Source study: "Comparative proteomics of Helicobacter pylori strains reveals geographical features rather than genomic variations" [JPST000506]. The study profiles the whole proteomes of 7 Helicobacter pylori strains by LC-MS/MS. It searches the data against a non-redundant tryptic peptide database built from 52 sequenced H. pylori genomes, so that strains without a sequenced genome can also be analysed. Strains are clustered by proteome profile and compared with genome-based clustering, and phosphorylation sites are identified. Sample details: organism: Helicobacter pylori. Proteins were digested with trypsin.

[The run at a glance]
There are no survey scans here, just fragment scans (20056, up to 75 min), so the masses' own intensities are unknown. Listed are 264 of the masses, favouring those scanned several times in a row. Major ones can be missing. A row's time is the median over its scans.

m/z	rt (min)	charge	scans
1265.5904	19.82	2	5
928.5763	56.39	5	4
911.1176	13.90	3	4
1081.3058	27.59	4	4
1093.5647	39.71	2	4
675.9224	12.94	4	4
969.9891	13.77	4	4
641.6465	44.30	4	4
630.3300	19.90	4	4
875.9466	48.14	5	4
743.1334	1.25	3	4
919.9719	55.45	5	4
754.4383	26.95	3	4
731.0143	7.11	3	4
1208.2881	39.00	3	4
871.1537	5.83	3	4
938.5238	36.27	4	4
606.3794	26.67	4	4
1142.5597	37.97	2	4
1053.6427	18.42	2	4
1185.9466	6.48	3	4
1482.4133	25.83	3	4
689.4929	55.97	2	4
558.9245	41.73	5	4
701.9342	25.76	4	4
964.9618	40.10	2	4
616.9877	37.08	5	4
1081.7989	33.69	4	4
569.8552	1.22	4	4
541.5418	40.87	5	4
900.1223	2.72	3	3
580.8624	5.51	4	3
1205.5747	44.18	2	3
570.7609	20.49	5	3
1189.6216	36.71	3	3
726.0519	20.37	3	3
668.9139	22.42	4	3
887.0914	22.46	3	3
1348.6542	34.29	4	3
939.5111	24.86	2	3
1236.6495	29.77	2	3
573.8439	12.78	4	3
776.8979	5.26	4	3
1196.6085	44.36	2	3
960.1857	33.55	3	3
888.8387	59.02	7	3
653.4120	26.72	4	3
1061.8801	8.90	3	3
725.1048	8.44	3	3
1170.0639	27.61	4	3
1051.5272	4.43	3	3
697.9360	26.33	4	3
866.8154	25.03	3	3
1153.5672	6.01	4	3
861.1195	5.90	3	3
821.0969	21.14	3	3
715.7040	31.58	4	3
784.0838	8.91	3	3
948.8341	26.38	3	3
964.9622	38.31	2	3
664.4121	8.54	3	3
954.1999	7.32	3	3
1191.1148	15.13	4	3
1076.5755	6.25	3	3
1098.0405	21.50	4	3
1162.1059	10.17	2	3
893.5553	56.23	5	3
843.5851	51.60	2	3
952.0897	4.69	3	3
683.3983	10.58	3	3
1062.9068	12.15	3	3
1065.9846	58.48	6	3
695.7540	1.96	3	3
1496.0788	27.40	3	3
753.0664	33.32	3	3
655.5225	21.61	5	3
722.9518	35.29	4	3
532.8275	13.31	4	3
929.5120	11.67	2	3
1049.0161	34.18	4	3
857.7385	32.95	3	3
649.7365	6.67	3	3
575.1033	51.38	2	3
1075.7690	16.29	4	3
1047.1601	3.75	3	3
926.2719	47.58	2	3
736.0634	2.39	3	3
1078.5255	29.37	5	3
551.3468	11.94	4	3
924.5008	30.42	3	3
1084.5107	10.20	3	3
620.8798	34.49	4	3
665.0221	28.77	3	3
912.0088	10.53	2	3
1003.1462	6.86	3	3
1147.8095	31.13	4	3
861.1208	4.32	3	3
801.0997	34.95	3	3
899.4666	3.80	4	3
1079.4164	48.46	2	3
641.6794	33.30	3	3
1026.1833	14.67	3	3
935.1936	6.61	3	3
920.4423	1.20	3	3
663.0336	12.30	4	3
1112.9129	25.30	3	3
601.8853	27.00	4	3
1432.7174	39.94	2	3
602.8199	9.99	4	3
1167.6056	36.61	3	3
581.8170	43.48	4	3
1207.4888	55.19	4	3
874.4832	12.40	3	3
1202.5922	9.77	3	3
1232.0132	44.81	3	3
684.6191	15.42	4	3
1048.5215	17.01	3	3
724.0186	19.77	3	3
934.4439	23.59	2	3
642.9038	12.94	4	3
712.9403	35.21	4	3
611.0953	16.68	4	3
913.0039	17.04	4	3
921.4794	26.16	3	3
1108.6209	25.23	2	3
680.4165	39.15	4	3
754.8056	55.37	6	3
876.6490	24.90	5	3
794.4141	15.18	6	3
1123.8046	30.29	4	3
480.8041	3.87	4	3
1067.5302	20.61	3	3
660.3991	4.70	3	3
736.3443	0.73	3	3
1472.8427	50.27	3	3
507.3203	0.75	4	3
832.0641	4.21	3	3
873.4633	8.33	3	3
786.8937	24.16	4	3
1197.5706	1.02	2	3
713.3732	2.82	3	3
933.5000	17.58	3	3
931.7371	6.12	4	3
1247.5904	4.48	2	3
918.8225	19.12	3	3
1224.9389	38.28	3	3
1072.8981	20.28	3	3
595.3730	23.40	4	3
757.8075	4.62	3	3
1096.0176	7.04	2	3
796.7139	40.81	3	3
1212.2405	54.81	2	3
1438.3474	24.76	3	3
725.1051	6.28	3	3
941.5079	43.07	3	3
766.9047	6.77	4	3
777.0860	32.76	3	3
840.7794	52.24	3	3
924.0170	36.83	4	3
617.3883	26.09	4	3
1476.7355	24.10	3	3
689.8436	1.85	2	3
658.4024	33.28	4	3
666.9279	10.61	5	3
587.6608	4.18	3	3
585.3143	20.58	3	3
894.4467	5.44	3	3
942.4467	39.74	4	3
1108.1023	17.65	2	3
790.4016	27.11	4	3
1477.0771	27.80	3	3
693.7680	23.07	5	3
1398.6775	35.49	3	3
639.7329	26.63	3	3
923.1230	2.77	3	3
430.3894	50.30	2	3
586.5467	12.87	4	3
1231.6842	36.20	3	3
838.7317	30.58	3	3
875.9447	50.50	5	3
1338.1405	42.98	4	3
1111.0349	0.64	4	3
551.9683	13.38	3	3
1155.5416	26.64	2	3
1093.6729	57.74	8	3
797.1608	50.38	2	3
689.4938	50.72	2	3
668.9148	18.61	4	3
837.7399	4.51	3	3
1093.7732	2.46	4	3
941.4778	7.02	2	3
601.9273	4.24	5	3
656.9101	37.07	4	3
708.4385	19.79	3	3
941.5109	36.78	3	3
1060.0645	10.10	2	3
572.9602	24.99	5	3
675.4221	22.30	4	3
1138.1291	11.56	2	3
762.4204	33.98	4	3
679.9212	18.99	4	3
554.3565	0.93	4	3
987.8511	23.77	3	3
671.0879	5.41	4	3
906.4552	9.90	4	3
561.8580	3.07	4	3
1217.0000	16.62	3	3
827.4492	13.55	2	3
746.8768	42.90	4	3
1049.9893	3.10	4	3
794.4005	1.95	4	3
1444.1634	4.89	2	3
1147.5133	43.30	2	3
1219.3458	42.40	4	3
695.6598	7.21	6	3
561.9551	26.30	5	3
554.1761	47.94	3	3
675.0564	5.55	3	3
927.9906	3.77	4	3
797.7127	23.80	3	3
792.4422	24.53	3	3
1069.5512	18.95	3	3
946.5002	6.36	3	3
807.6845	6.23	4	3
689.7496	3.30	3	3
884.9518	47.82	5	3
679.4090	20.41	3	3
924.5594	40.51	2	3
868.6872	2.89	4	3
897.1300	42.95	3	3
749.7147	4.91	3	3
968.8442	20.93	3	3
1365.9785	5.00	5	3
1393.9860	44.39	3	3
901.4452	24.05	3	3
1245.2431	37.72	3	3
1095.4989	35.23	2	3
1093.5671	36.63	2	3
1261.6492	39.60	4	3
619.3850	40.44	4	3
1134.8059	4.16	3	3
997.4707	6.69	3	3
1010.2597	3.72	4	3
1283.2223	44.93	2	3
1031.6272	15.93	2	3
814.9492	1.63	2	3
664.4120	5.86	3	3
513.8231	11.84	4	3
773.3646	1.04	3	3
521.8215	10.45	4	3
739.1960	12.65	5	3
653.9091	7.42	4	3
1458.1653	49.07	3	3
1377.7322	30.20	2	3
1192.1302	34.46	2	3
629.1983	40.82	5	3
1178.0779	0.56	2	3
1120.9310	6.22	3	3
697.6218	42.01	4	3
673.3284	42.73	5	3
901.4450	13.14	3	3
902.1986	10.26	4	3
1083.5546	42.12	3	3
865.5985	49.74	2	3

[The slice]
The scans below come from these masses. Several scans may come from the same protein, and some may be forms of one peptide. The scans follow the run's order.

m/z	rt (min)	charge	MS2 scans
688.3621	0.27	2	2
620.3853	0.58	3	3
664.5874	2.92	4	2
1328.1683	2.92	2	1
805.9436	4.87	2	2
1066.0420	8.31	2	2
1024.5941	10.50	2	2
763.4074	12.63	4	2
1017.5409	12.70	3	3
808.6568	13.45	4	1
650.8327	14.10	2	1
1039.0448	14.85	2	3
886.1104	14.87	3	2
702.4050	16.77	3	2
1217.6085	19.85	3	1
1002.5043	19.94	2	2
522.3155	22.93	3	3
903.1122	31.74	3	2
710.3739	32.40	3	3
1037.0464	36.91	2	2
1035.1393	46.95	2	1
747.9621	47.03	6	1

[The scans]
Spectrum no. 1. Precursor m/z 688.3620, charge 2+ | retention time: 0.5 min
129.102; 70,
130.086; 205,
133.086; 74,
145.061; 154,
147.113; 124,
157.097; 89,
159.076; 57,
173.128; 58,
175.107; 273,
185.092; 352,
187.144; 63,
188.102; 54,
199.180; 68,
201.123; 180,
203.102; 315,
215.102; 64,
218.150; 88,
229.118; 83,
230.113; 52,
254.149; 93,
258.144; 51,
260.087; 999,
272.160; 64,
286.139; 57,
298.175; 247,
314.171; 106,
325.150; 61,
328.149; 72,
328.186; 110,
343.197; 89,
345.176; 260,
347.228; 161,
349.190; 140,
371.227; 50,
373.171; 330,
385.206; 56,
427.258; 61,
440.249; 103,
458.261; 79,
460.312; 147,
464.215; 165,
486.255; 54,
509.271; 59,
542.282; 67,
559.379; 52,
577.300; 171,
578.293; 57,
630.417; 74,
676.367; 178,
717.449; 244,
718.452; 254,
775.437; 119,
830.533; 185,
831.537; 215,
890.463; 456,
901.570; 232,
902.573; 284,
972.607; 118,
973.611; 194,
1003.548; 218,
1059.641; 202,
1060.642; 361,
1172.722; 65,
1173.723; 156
Likeliest peptide: SGDLIDVVLDMAK
Confidence: confident
Alternatives: none
Peak assignments:
147.11  y(1)
218.15  y(2)
349.19  y(3)
464.22  y(4)
577.30  y(5)
676.37  y(6)
775.44  y(7)
890.46  y(8)
1003.55  y(9)
145.06  b(2)
260.09  b(3)
373.17  b(4)
486.26  b(5)
129.10  y(1)-H2O
130.09  y(1)-NH3
201.12  y(2)-NH3
345.18  a(4)
458.26  a(5)
286.14  internal GDL
314.17  internal DVV
328.19  internal IDV
427.26  internal IDVV
Looks chimeric with: TTLSAAISAVLSLK/2 at m/z 687.91, with b(2) 203.10, y(3) 347.23, y(4) 460.31, y(5) 559.38, y(6) 630.42, y(7) 717.45, y(8) 830.53, y(9) 901.57, y(10) 972.61, y(11) 1059.64, y(12) 1172.72

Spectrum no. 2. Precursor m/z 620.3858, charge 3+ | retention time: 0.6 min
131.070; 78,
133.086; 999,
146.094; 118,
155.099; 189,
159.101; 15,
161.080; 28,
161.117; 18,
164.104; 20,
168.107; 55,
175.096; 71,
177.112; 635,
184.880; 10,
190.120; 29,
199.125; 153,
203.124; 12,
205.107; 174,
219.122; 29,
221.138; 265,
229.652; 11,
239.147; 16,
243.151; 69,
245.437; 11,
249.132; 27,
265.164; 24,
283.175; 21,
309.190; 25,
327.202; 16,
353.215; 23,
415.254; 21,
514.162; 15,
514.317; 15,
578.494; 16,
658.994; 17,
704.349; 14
Likeliest peptide: no reliable match

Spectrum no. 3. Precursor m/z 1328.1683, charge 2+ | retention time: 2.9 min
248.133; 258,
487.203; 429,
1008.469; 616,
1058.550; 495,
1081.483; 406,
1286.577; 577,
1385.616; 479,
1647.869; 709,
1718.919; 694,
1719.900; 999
Likeliest peptide: DLEEIEAHAYDVVLNGVELGGGSIR
Confidence: possible
Alternatives: DIEEIEAHAYDVVLNGVELGGGSIR [possible]
These differ only by I and L, which have the same mass.
Peak assignments (best match):
1058.55  y(11)
1647.87  y(16)
1718.92  y(17)
487.20  b(4)
1008.47  b(9)
1286.58  b(11)
1385.62  b(12)

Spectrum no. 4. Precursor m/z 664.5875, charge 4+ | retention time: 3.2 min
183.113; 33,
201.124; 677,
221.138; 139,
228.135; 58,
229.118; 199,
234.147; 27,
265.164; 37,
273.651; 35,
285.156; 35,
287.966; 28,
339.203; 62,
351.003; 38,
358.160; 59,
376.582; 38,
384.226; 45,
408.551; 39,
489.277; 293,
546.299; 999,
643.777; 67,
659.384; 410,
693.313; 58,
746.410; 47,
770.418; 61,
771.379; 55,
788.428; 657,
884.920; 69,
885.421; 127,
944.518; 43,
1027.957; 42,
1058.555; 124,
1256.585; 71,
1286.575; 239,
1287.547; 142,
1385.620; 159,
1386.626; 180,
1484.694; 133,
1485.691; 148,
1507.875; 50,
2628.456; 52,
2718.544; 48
Likeliest peptide: DLEEIEAHAYDVVLNGVELGGGSIR
Confidence: possible
Alternatives: DIEEIEAHAYDVVLNGVELGGGSIR [possible]
These differ only by I and L, which have the same mass.
Peak assignments (best match):
489.28  y(5)
546.30  y(6)
273.65  y(6)++
659.38  y(7)
788.43  y(8)
944.52  y(10)
1058.56  y(11)
229.12  b(2)
358.16  b(3)
643.78  b(11)++
1385.62  b(12)
693.31  b(12)++
1484.69  b(13)
884.92  b(16)++
770.42  y(8)-H2O
201.12  a(2)
228.14  internal LN
285.16  internal LNG
384.23  internal VLNG
885.42  b(16)++ 13C
1386.63  b(12) 13C
1485.69  b(13) 13C

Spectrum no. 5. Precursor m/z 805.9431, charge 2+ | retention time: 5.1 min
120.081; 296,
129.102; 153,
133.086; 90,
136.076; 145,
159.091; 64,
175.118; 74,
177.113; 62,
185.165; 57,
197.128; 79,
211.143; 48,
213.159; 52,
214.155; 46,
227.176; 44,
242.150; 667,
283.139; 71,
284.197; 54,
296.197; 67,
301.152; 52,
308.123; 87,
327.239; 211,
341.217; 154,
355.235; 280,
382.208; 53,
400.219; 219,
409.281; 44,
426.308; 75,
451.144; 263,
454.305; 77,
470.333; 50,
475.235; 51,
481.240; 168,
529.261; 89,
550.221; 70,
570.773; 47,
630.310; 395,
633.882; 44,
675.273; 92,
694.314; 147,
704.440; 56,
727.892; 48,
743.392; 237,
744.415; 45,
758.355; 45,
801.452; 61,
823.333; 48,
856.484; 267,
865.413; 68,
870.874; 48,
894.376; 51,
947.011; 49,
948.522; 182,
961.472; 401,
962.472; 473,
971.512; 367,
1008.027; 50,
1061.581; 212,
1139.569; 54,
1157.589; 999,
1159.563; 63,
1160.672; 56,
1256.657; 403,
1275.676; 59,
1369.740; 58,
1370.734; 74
Likeliest peptide: AGILVWDLITEVN(-nh3)GK
Confidence: likely
Alternatives: none
Peak assignments:
301.15  y(3)
400.22  y(4)
529.26  y(5)
630.31  y(6)
743.39  y(7)
856.48  y(8)
971.51  y(9)
1157.59  y(10)
1256.66  y(11)
1369.74  y(12)
242.15  b(3)
355.24  b(4)
454.31  b(5)
129.10  y(1)-H2O
283.14  y(3)-H2O
382.21  y(4)-H2O
1139.57  y(10)-H2O
570.77  y(10)-NH3++
214.16  a(3)
327.24  a(4)
426.31  a(5)
185.17  internal LV-CO
213.16  internal LV
227.18  internal IL
284.20  internal GIL
159.09  immonium W
1370.73  y(12) 13C

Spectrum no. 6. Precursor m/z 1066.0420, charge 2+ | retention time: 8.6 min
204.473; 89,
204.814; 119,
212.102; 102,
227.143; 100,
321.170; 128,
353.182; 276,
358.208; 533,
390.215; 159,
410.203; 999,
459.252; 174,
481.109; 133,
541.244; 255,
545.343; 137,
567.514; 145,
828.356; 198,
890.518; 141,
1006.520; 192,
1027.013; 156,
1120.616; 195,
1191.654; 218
Likeliest peptide: (pyro)-QIQGMSAELAIASLEFTPNK
Confidence: probable
Alternatives: none
Peak assignments:
358.21  y(3)
459.25  y(4)
1006.52  y(9)
353.18  b(3)
410.20  b(4)
541.24  b(5)
828.36  b(8)
212.10  internal PN

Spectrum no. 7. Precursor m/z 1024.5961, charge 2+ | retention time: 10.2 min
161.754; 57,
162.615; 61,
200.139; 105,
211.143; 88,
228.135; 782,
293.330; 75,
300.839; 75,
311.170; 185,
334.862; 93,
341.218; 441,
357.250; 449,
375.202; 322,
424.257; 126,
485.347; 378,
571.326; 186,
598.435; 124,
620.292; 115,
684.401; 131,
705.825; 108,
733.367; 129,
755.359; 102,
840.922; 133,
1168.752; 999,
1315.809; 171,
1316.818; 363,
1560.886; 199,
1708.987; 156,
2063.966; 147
Likeliest peptide: INLFNMFPNVIFLKPLK
Confidence: likely
Alternatives: INLFNMFPNVIFIKPLK [unlikely]
These differ only by I and L, which have the same mass.
Peak assignments (best match):
357.25  y(3)
485.35  y(4)
598.44  y(5)
1168.75  y(10)
1315.81  y(11)
1560.89  y(13)
228.14  b(2)
341.22  b(3)
733.37  b(6)
200.14  a(2)
211.14  internal PL
311.17  internal PNV
375.20  internal NLF
424.26  internal PNVI
571.33  internal PNVIF

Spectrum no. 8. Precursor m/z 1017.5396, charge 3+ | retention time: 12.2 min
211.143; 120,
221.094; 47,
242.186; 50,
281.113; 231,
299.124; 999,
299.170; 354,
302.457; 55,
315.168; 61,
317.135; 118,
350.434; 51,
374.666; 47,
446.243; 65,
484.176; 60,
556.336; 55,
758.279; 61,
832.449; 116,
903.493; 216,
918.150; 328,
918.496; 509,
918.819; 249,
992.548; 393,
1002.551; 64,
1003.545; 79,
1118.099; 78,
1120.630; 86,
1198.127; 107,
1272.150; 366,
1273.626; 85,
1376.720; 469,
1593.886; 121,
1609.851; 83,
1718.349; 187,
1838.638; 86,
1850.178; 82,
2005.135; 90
Likeliest peptide: NALPLFC(cam)NDVSLLSC(cam)ILKPSQSYGILK
Confidence: possible
Alternatives: none
Peak assignments:
992.55  y(9)
1120.63  y(10)
1593.89  y(14)
1118.10  y(20)++
1198.13  y(21)++
1376.72  y(24)++
918.15  y(24)+++
299.17  b(3)
242.19  y(2)-H2O

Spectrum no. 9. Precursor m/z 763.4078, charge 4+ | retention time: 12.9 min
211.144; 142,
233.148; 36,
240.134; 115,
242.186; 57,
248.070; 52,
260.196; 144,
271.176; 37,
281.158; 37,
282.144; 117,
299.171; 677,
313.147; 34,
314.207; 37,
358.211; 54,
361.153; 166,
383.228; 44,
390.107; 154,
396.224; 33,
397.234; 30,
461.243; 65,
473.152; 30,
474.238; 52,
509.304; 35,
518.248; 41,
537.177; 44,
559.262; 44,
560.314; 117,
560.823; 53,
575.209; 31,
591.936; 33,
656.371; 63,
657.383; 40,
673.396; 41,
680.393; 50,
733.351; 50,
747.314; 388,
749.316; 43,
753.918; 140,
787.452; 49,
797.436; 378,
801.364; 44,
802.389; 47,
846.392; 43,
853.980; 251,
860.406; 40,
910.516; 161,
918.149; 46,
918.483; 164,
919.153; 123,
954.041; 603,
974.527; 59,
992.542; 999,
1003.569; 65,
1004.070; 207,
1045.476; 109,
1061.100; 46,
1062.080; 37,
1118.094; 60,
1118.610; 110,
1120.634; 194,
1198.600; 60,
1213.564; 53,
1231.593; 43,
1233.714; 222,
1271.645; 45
Likeliest peptide: NALPLFC(cam)NDVSLLSC(cam)ILKPSQSYGILK
Confidence: confident
Alternatives: none
Peak assignments:
260.20  y(2)
680.39  y(6)
992.54  y(9)
1120.63  y(10)
560.82  y(10)++
1233.71  y(11)
753.92  y(13)++
797.44  y(14)++
853.98  y(15)++
910.52  y(16)++
954.04  y(17)++
1003.57  y(18)++
1061.10  y(19)++
1118.09  y(20)++
1271.65  y(22)++
918.15  y(24)+++
299.17  b(3)
396.22  b(4)
509.30  b(5)
656.37  b(6)
1045.48  b(9)
1231.59  b(11)
242.19  y(2)-H2O
974.53  y(9)-H2O
281.16  b(3)-H2O
282.14  b(3)-NH3
1213.56  b(11)-H2O
271.18  a(3)
211.14  internal LP
248.07  internal SC(cam)
313.15  internal PSQ
314.21  internal SLL
358.21  internal PLF
361.15  internal LSC(cam)
390.11  internal C(cam)ND
474.24  internal LLSC(cam)
537.18  internal FC(cam)ND
747.31  internal PLFC(cam)ND

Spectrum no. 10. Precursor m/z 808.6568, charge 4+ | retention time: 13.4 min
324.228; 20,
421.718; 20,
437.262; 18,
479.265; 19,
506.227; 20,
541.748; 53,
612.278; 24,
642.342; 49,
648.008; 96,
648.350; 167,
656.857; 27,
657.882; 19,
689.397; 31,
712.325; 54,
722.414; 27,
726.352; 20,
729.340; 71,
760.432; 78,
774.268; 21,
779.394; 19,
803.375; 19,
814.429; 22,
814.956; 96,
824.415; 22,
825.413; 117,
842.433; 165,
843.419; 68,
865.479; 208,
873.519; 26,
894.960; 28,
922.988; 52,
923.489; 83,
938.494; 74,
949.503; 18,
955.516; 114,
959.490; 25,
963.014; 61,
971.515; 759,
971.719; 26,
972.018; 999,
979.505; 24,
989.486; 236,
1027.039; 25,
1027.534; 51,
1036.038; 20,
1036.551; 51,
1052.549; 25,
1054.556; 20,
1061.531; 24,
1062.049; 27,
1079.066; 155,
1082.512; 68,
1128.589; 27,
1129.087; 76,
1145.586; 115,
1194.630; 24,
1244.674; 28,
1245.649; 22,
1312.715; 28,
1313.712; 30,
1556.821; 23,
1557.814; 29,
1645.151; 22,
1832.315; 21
Likeliest peptide: DM(ox)HIVVGENAFLDFAPFPLIPFENAHFK
Confidence: probable
Alternatives: none
Peak assignments:
989.49  y(8)
1312.72  y(11)
656.86  y(11)++
1556.82  y(13)
814.43  y(14)++
612.28  b(5)
506.23  b(9)++
1082.51  b(10)
541.75  b(10)++
729.34  b(13)++
648.35  y(11)-NH3++
1313.71  y(11) 13C
1557.81  y(13) 13C

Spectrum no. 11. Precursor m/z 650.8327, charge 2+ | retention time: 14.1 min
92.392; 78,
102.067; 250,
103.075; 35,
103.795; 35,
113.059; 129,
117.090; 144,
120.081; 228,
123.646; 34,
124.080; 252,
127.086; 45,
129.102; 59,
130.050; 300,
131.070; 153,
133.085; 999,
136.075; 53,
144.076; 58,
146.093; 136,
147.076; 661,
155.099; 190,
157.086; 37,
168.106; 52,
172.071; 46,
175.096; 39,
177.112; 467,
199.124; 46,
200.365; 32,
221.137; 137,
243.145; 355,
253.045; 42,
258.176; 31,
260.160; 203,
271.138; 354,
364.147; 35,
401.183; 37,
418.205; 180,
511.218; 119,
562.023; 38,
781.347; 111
Likeliest peptide: (cam)-NVFFTDFIIQ
Confidence: probable
Alternatives: none
Peak assignments:
147.08  y(1)
260.16  y(2)
172.07  b(1)
271.14  b(2)
418.21  b(3)
781.35  b(6)
130.05  y(1)-NH3
401.18  b(3)-NH3
144.08  a(1)
243.15  a(2)
364.15  internal FTD
511.22  internal FFTD
120.08  immonium F

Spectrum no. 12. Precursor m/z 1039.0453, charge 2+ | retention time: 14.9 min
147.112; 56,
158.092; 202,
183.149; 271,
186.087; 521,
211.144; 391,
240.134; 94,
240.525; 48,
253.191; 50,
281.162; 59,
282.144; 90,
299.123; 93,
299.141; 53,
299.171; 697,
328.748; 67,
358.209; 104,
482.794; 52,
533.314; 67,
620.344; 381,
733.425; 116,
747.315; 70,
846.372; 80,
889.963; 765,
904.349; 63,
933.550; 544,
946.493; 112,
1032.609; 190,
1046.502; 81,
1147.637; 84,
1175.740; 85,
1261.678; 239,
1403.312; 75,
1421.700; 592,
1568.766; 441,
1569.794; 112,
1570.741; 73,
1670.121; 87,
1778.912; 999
Likeliest peptide: NALPLFC(cam)NDVSLLSC(cam)ILK
Confidence: possible
Alternatives: NALPLFC(cam)NDVSLLSC(cam)LLK [possible]
These differ only by I and L, which have the same mass.
Peak assignments (best match):
147.11  y(1)
533.31  y(4)
620.34  y(5)
733.43  y(6)
933.55  y(8)
1032.61  y(9)
1147.64  y(10)
1261.68  y(11)
1421.70  y(12)
1568.77  y(13)
1778.91  y(15)
889.96  y(15)++
946.49  y(16)++
186.09  b(2)
299.17  b(3)
281.16  b(3)-H2O
282.14  b(3)-NH3
158.09  a(2)
183.15  internal LP-CO
211.14  internal LP
358.21  internal PLF
747.32  internal PLFC(cam)ND

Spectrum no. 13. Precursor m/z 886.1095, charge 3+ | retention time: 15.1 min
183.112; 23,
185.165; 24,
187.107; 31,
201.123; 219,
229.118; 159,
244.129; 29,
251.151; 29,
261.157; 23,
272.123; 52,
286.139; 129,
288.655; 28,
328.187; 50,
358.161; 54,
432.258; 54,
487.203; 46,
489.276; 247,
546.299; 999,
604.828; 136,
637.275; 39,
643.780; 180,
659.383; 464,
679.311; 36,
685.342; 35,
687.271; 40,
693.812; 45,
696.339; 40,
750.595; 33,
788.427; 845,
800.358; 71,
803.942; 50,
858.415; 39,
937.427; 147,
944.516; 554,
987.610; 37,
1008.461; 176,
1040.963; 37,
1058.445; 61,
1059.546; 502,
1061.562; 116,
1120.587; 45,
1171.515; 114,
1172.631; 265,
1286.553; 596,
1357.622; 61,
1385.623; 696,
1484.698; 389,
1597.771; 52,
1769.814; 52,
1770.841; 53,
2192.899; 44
Likeliest peptide: DIEEIEAHAYDVVLN(deam)GVELGGGSIR
Confidence: likely
Alternatives: DLEEIEAHAYDVVLN(deam)GVELGGGSIR [unlikely]
These differ only by I and L, which have the same mass.
Peak assignments (best match):
432.26  y(4)
489.28  y(5)
546.30  y(6)
659.38  y(7)
788.43  y(8)
944.52  y(10)
1059.55  y(11)
1172.63  y(12)
229.12  b(2)
358.16  b(3)
487.20  b(4)
800.36  b(7)
937.43  b(8)
1008.46  b(9)
1171.52  b(10)
1286.55  b(11)
643.78  b(11)++
1385.62  b(12)
1484.70  b(13)
1597.77  b(14)
1769.81  b(16)
201.12  a(2)
1357.62  a(12)
272.12  internal N(deam)GV
286.14  internal LN(deam)G
328.19  internal VLN(deam)

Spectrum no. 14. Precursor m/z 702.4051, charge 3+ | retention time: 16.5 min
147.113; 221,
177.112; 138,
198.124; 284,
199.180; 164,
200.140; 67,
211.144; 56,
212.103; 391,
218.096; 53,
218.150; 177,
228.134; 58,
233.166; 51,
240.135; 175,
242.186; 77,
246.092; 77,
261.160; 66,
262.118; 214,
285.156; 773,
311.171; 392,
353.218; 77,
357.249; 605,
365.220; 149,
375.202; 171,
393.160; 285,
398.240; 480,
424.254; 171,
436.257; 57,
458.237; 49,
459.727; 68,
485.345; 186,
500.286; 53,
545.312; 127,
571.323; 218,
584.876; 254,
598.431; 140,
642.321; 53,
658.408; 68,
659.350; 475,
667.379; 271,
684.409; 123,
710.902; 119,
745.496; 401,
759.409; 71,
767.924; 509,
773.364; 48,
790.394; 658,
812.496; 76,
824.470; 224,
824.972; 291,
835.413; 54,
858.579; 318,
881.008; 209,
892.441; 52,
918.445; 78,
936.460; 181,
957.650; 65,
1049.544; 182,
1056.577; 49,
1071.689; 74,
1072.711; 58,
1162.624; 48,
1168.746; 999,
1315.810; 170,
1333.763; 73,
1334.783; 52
Likeliest peptide: (cam)-INLFNMFPNVIFLKPLK
Confidence: possible
Alternatives: (cam)-INLFNMFPNVIFIKPLK [unlikely]
These differ only by I and L, which have the same mass.
Peak assignments (best match):
147.11  y(1)
357.25  y(3)
485.35  y(4)
598.43  y(5)
745.50  y(6)
858.58  y(7)
957.65  y(8)
1071.69  y(9)
1168.75  y(10)
584.88  y(10)++
1315.81  y(11)
658.41  y(11)++
285.16  b(2)
398.24  b(3)
545.31  b(4)
659.35  b(5)
790.39  b(6)
242.19  y(2)-H2O
642.32  b(5)-NH3
773.36  b(6)-NH3
200.14  internal NL-CO
211.14  internal PL
212.10  internal PN
218.10  internal NM-CO
228.13  internal NL
233.17  internal LF-CO
246.09  internal NM
261.16  internal LF
262.12  internal FN
311.17  internal PNV
375.20  internal NLF
393.16  internal FNM
424.25  internal PNVI
458.24  internal FPNV
571.32  internal PNVIF
684.41  internal PNVIFL

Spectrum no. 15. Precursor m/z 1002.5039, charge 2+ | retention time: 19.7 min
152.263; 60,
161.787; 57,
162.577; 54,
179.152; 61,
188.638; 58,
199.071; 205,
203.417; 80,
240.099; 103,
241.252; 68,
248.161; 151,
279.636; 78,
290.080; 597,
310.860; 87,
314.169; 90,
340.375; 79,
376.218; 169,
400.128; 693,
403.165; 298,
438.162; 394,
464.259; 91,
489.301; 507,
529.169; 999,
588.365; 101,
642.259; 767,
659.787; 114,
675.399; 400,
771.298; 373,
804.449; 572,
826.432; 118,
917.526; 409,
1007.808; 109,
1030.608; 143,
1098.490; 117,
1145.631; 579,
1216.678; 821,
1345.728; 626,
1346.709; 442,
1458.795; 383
Likeliest peptide: QQC(cam)ELEADLIESVLQTK
Confidence: confident
Alternatives: none
Peak assignments:
248.16  y(2)
376.22  y(3)
489.30  y(4)
588.37  y(5)
675.40  y(6)
804.45  y(7)
917.53  y(8)
1030.61  y(9)
1145.63  y(10)
1216.68  y(11)
1345.73  y(12)
1458.80  y(13)
240.10  b(2)-NH3
400.13  b(3)-NH3
529.17  b(4)-NH3
642.26  b(5)-NH3
771.30  b(6)-NH3
290.08  internal C(cam)E
314.17  internal LEA
403.17  internal C(cam)EL

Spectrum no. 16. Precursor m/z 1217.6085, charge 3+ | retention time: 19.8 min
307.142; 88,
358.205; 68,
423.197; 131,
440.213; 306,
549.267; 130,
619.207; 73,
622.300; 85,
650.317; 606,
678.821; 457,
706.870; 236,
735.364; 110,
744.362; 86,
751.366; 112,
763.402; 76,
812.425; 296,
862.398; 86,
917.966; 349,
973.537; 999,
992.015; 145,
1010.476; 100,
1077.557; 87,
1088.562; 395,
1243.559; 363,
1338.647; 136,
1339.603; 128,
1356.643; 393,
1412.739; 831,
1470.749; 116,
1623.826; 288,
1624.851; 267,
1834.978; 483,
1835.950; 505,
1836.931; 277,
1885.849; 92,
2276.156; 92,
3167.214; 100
Likeliest peptide: TPYIFEYNSQLLEAFPNPNPNLDPLITLEC(cam)K
Confidence: probable
Alternatives: none
Peak assignments:
307.14  y(2)
549.27  y(4)
650.32  y(5)
763.40  y(6)
973.54  y(8)
1088.56  y(9)
1412.74  y(12)
706.87  y(12)++
1623.83  y(14)
812.43  y(14)++
917.97  y(16)++
751.37  b(6)
1243.56  b(10)
1356.64  b(11)
1338.65  b(11)-H2O
1339.60  b(11)-NH3
423.20  internal PNPN
440.21  internal PNLD

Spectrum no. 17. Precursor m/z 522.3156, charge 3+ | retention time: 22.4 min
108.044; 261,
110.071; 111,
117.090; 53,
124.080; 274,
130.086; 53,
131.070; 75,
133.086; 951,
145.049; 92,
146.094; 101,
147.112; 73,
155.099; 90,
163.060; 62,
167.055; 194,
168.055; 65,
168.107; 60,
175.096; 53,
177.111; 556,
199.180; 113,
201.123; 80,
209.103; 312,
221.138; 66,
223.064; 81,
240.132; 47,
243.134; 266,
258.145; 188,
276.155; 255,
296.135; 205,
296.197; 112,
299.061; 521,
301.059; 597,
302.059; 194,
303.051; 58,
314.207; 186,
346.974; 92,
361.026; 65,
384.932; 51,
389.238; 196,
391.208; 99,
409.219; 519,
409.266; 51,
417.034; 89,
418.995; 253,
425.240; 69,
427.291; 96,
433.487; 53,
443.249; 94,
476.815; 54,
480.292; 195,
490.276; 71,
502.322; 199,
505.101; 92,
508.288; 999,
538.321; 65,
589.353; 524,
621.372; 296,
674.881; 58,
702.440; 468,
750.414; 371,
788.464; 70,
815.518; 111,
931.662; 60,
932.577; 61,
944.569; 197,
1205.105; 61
Likeliest peptide: HASIVIEIISLLEK
Confidence: confident
Alternatives: none
Peak assignments:
147.11  y(1)
276.16  y(2)
389.24  y(3)
502.32  y(4)
589.35  y(5)
702.44  y(6)
815.52  y(7)
944.57  y(8)
209.10  b(2)
296.14  b(3)
409.22  b(4)
508.29  b(5)
621.37  b(6)
750.41  b(7)
130.09  y(1)-NH3
258.15  y(2)-H2O
391.21  b(4)-H2O
490.28  b(5)-H2O
480.29  a(5)
201.12  internal SI
243.13  internal IE
296.20  internal IIS-H2O
314.21  internal IIS
427.29  internal IISL
443.25  internal EIIS
110.07  immonium H

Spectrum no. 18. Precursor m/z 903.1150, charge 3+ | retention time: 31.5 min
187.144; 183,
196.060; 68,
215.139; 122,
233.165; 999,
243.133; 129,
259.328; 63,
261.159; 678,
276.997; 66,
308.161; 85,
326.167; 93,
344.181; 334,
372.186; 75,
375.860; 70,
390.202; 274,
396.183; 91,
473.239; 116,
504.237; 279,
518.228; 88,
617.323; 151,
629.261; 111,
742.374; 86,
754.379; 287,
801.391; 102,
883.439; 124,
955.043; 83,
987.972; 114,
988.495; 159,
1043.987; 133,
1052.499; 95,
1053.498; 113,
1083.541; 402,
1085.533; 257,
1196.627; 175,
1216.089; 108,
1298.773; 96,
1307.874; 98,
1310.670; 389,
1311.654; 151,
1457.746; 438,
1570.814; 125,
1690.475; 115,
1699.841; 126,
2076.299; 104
Likeliest peptide: FLETLESGMELFNLSLEHLNENK
Confidence: confident
Alternatives: none
Peak assignments:
504.24  y(4)
617.32  y(5)
754.38  y(6)
883.44  y(7)
1083.54  y(9)
1196.63  y(10)
1310.67  y(11)
1457.75  y(12)
1570.81  y(13)
1699.84  y(14)
987.97  y(17)++
1052.50  y(18)++
261.16  b(2)
390.20  b(3)
1043.99  y(18)-NH3++
372.19  b(3)-H2O
473.24  b(4)-H2O
233.17  a(2)
187.14  internal TL-CO
215.14  internal TL
243.13  internal LE
344.18  internal LET

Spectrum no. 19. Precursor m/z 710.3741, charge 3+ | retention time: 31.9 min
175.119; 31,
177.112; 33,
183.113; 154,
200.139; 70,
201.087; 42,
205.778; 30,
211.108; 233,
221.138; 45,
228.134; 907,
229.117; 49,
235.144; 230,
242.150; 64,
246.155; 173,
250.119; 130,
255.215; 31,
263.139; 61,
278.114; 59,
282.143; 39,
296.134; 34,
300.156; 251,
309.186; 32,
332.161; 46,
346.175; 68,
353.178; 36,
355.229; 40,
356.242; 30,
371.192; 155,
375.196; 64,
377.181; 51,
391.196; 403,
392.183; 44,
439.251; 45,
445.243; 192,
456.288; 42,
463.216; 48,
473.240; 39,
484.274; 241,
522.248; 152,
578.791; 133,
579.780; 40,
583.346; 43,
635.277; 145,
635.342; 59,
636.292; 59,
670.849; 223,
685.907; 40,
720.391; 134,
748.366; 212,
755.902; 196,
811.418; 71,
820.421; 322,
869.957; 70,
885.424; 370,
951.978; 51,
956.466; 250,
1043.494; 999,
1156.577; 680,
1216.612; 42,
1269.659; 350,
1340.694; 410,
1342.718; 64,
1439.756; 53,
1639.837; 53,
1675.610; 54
Likeliest peptide: LNYVEAVALISAHIMEEAR
Confidence: confident
Alternatives: none
Peak assignments:
175.12  y(1)
246.16  y(2)
375.20  y(3)
635.28  y(5)
748.37  y(6)
885.42  y(7)
956.47  y(8)
1043.49  y(9)
522.25  y(9)++
1156.58  y(10)
578.79  y(10)++
1269.66  y(11)
635.34  y(11)++
1340.69  y(12)
670.85  y(12)++
1439.76  y(13)
720.39  y(13)++
755.90  y(14)++
1639.84  y(15)
820.42  y(15)++
869.96  y(16)++
228.13  b(2)
391.20  b(3)
811.42  y(15)-H2O++
211.11  b(2)-NH3
473.24  b(4)-NH3
200.14  a(2)
201.09  internal EA
229.12  internal VE
235.14  internal YV-CO
242.15  internal AVA
250.12  internal NY-CO
263.14  internal YV
278.11  internal NY
282.14  internal VEA-H2O
296.13  internal SAH
300.16  internal VEA
371.19  internal EAVA
377.18  internal NYV
392.18  internal YVE
463.22  internal YVEA

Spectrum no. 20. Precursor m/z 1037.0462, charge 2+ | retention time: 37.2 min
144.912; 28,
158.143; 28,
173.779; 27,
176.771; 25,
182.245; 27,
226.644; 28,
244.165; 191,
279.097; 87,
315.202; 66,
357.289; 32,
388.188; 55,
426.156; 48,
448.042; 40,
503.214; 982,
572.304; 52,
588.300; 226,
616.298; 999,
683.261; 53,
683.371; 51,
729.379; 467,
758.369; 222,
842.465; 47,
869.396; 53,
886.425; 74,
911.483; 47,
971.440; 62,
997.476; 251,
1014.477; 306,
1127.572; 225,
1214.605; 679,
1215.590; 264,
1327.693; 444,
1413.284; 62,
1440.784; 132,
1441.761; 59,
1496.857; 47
Likeliest peptide: QLYDLLLSIQQGEQEAPK
Confidence: confident
Alternatives: none
Peak assignments:
244.17  y(2)
315.20  y(3)
572.30  y(5)
758.37  y(7)
886.43  y(8)
1014.48  y(9)
1127.57  y(10)
1214.61  y(11)
1327.69  y(12)
1440.78  y(13)
869.40  y(8)-NH3
388.19  b(3)-NH3
503.21  b(4)-NH3
616.30  b(5)-NH3
729.38  b(6)-NH3
842.47  b(7)-NH3
279.10  internal YD

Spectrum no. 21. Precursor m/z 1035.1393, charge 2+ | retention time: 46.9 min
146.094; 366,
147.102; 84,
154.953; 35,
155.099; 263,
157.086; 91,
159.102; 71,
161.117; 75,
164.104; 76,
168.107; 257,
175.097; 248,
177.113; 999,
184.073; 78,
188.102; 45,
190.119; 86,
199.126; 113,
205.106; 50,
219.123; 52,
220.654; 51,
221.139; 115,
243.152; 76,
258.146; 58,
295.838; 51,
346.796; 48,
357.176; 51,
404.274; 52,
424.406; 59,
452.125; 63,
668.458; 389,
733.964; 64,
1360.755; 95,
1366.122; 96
Likeliest peptide: unknown

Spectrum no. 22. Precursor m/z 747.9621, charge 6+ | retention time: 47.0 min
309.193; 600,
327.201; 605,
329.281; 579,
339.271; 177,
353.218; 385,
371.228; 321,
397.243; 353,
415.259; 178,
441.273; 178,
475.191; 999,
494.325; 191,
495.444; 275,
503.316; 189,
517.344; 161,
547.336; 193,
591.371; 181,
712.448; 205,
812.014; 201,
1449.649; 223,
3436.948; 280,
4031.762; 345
Likeliest peptide: no confident match

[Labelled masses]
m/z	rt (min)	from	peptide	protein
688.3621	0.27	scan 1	SGDLIDVVLDMAK	HP_0031
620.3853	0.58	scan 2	no label	-
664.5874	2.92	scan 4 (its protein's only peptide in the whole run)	DLEEIEAHAYDVVLNGVELGGGSIR (I or L uncertain)	aspS (rests on one peptide)
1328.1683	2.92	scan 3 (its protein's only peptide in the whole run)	DLEEIEAHAYDVVLNGVELGGGSIR (I or L uncertain)	aspS (rests on one peptide)
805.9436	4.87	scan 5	AGILVWDLITEVN(-nh3)GK (uncertain)	htrA, if the peptide is right
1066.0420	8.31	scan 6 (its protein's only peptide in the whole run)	(pyro)-QIQGMSAELAIASLEFTPNK	a variant or close relative of rplV (rests on one peptide)
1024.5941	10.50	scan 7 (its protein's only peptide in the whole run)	INLFNMFPNVIFLKPLK (I or L uncertain)	DUF1523 domain-containing protein (A0A2T6VYL2) (rests on one peptide)
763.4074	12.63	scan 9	NALPLFC(cam)NDVSLLSC(cam)ILKPSQSYGILK	HAD-IA family hydrolase (A0ABD7CCS7)
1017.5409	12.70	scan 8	NALPLFC(cam)NDVSLLSC(cam)ILKPSQSYGILK (uncertain)	HAD-IA family hydrolase (A0ABD7CCS7), if the peptide is right
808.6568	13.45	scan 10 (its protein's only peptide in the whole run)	DM(ox)HIVVGENAFLDFAPFPLIPFENAHFK	ureH (rests on one peptide)
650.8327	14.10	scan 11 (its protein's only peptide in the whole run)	(cam)-NVFFTDFIIQ	fliL (rests on one peptide)
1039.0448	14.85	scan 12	NALPLFC(cam)NDVSLLSC(cam)ILK (I or L uncertain)	HAD-IA family hydrolase (A0ABD7CCS7)
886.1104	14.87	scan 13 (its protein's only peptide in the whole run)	DIEEIEAHAYDVVLN(deam)GVELGGGSIR (I or L uncertain)	aspS (rests on one peptide)
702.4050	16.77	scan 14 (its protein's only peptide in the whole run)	(cam)-INLFNMFPNVIFLKPLK (uncertain)	DUF1523 domain-containing protein (A0A2T6VYL2), if the peptide is right (rests on one peptide)
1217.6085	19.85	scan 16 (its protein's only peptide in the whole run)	TPYIFEYNSQLLEAFPNPNPNLDPLITLEC(cam)K	queF (rests on one peptide)
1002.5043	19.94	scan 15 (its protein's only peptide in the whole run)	QQC(cam)ELEADLIESVLQTK	a variant or close relative of ackA (rests on one peptide)
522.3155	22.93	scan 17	HASIVIEIISLLEK	fbp
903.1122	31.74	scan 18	FLETLESGMELFNLSLEHLNENK	a variant or close relative of alaS
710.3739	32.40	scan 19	LNYVEAVALISAHIMEEAR	ureA
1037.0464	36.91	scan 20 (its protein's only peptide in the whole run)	QLYDLLLSIQQGEQEAPK	Branched-chain-amino-acid aminotransferase (A0AB36KG35) (rests on one peptide)
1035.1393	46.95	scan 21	no label	-
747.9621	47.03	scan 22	no label	-

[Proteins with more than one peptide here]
- Scans 3, 4 and 13: 2 peptides of Aspartate--tRNA(Asp/Asn) ligase (aspS, Q9ZLL9). These scans cover residues 457-481 of its 579 residues.
- Scans 9 and 12: 2 peptides of HAD-IA family hydrolase (HGK51_02910, A0ABD7CCS7). These scans cover residues 537-563 of its 592 residues. Scan 8 may belong here too.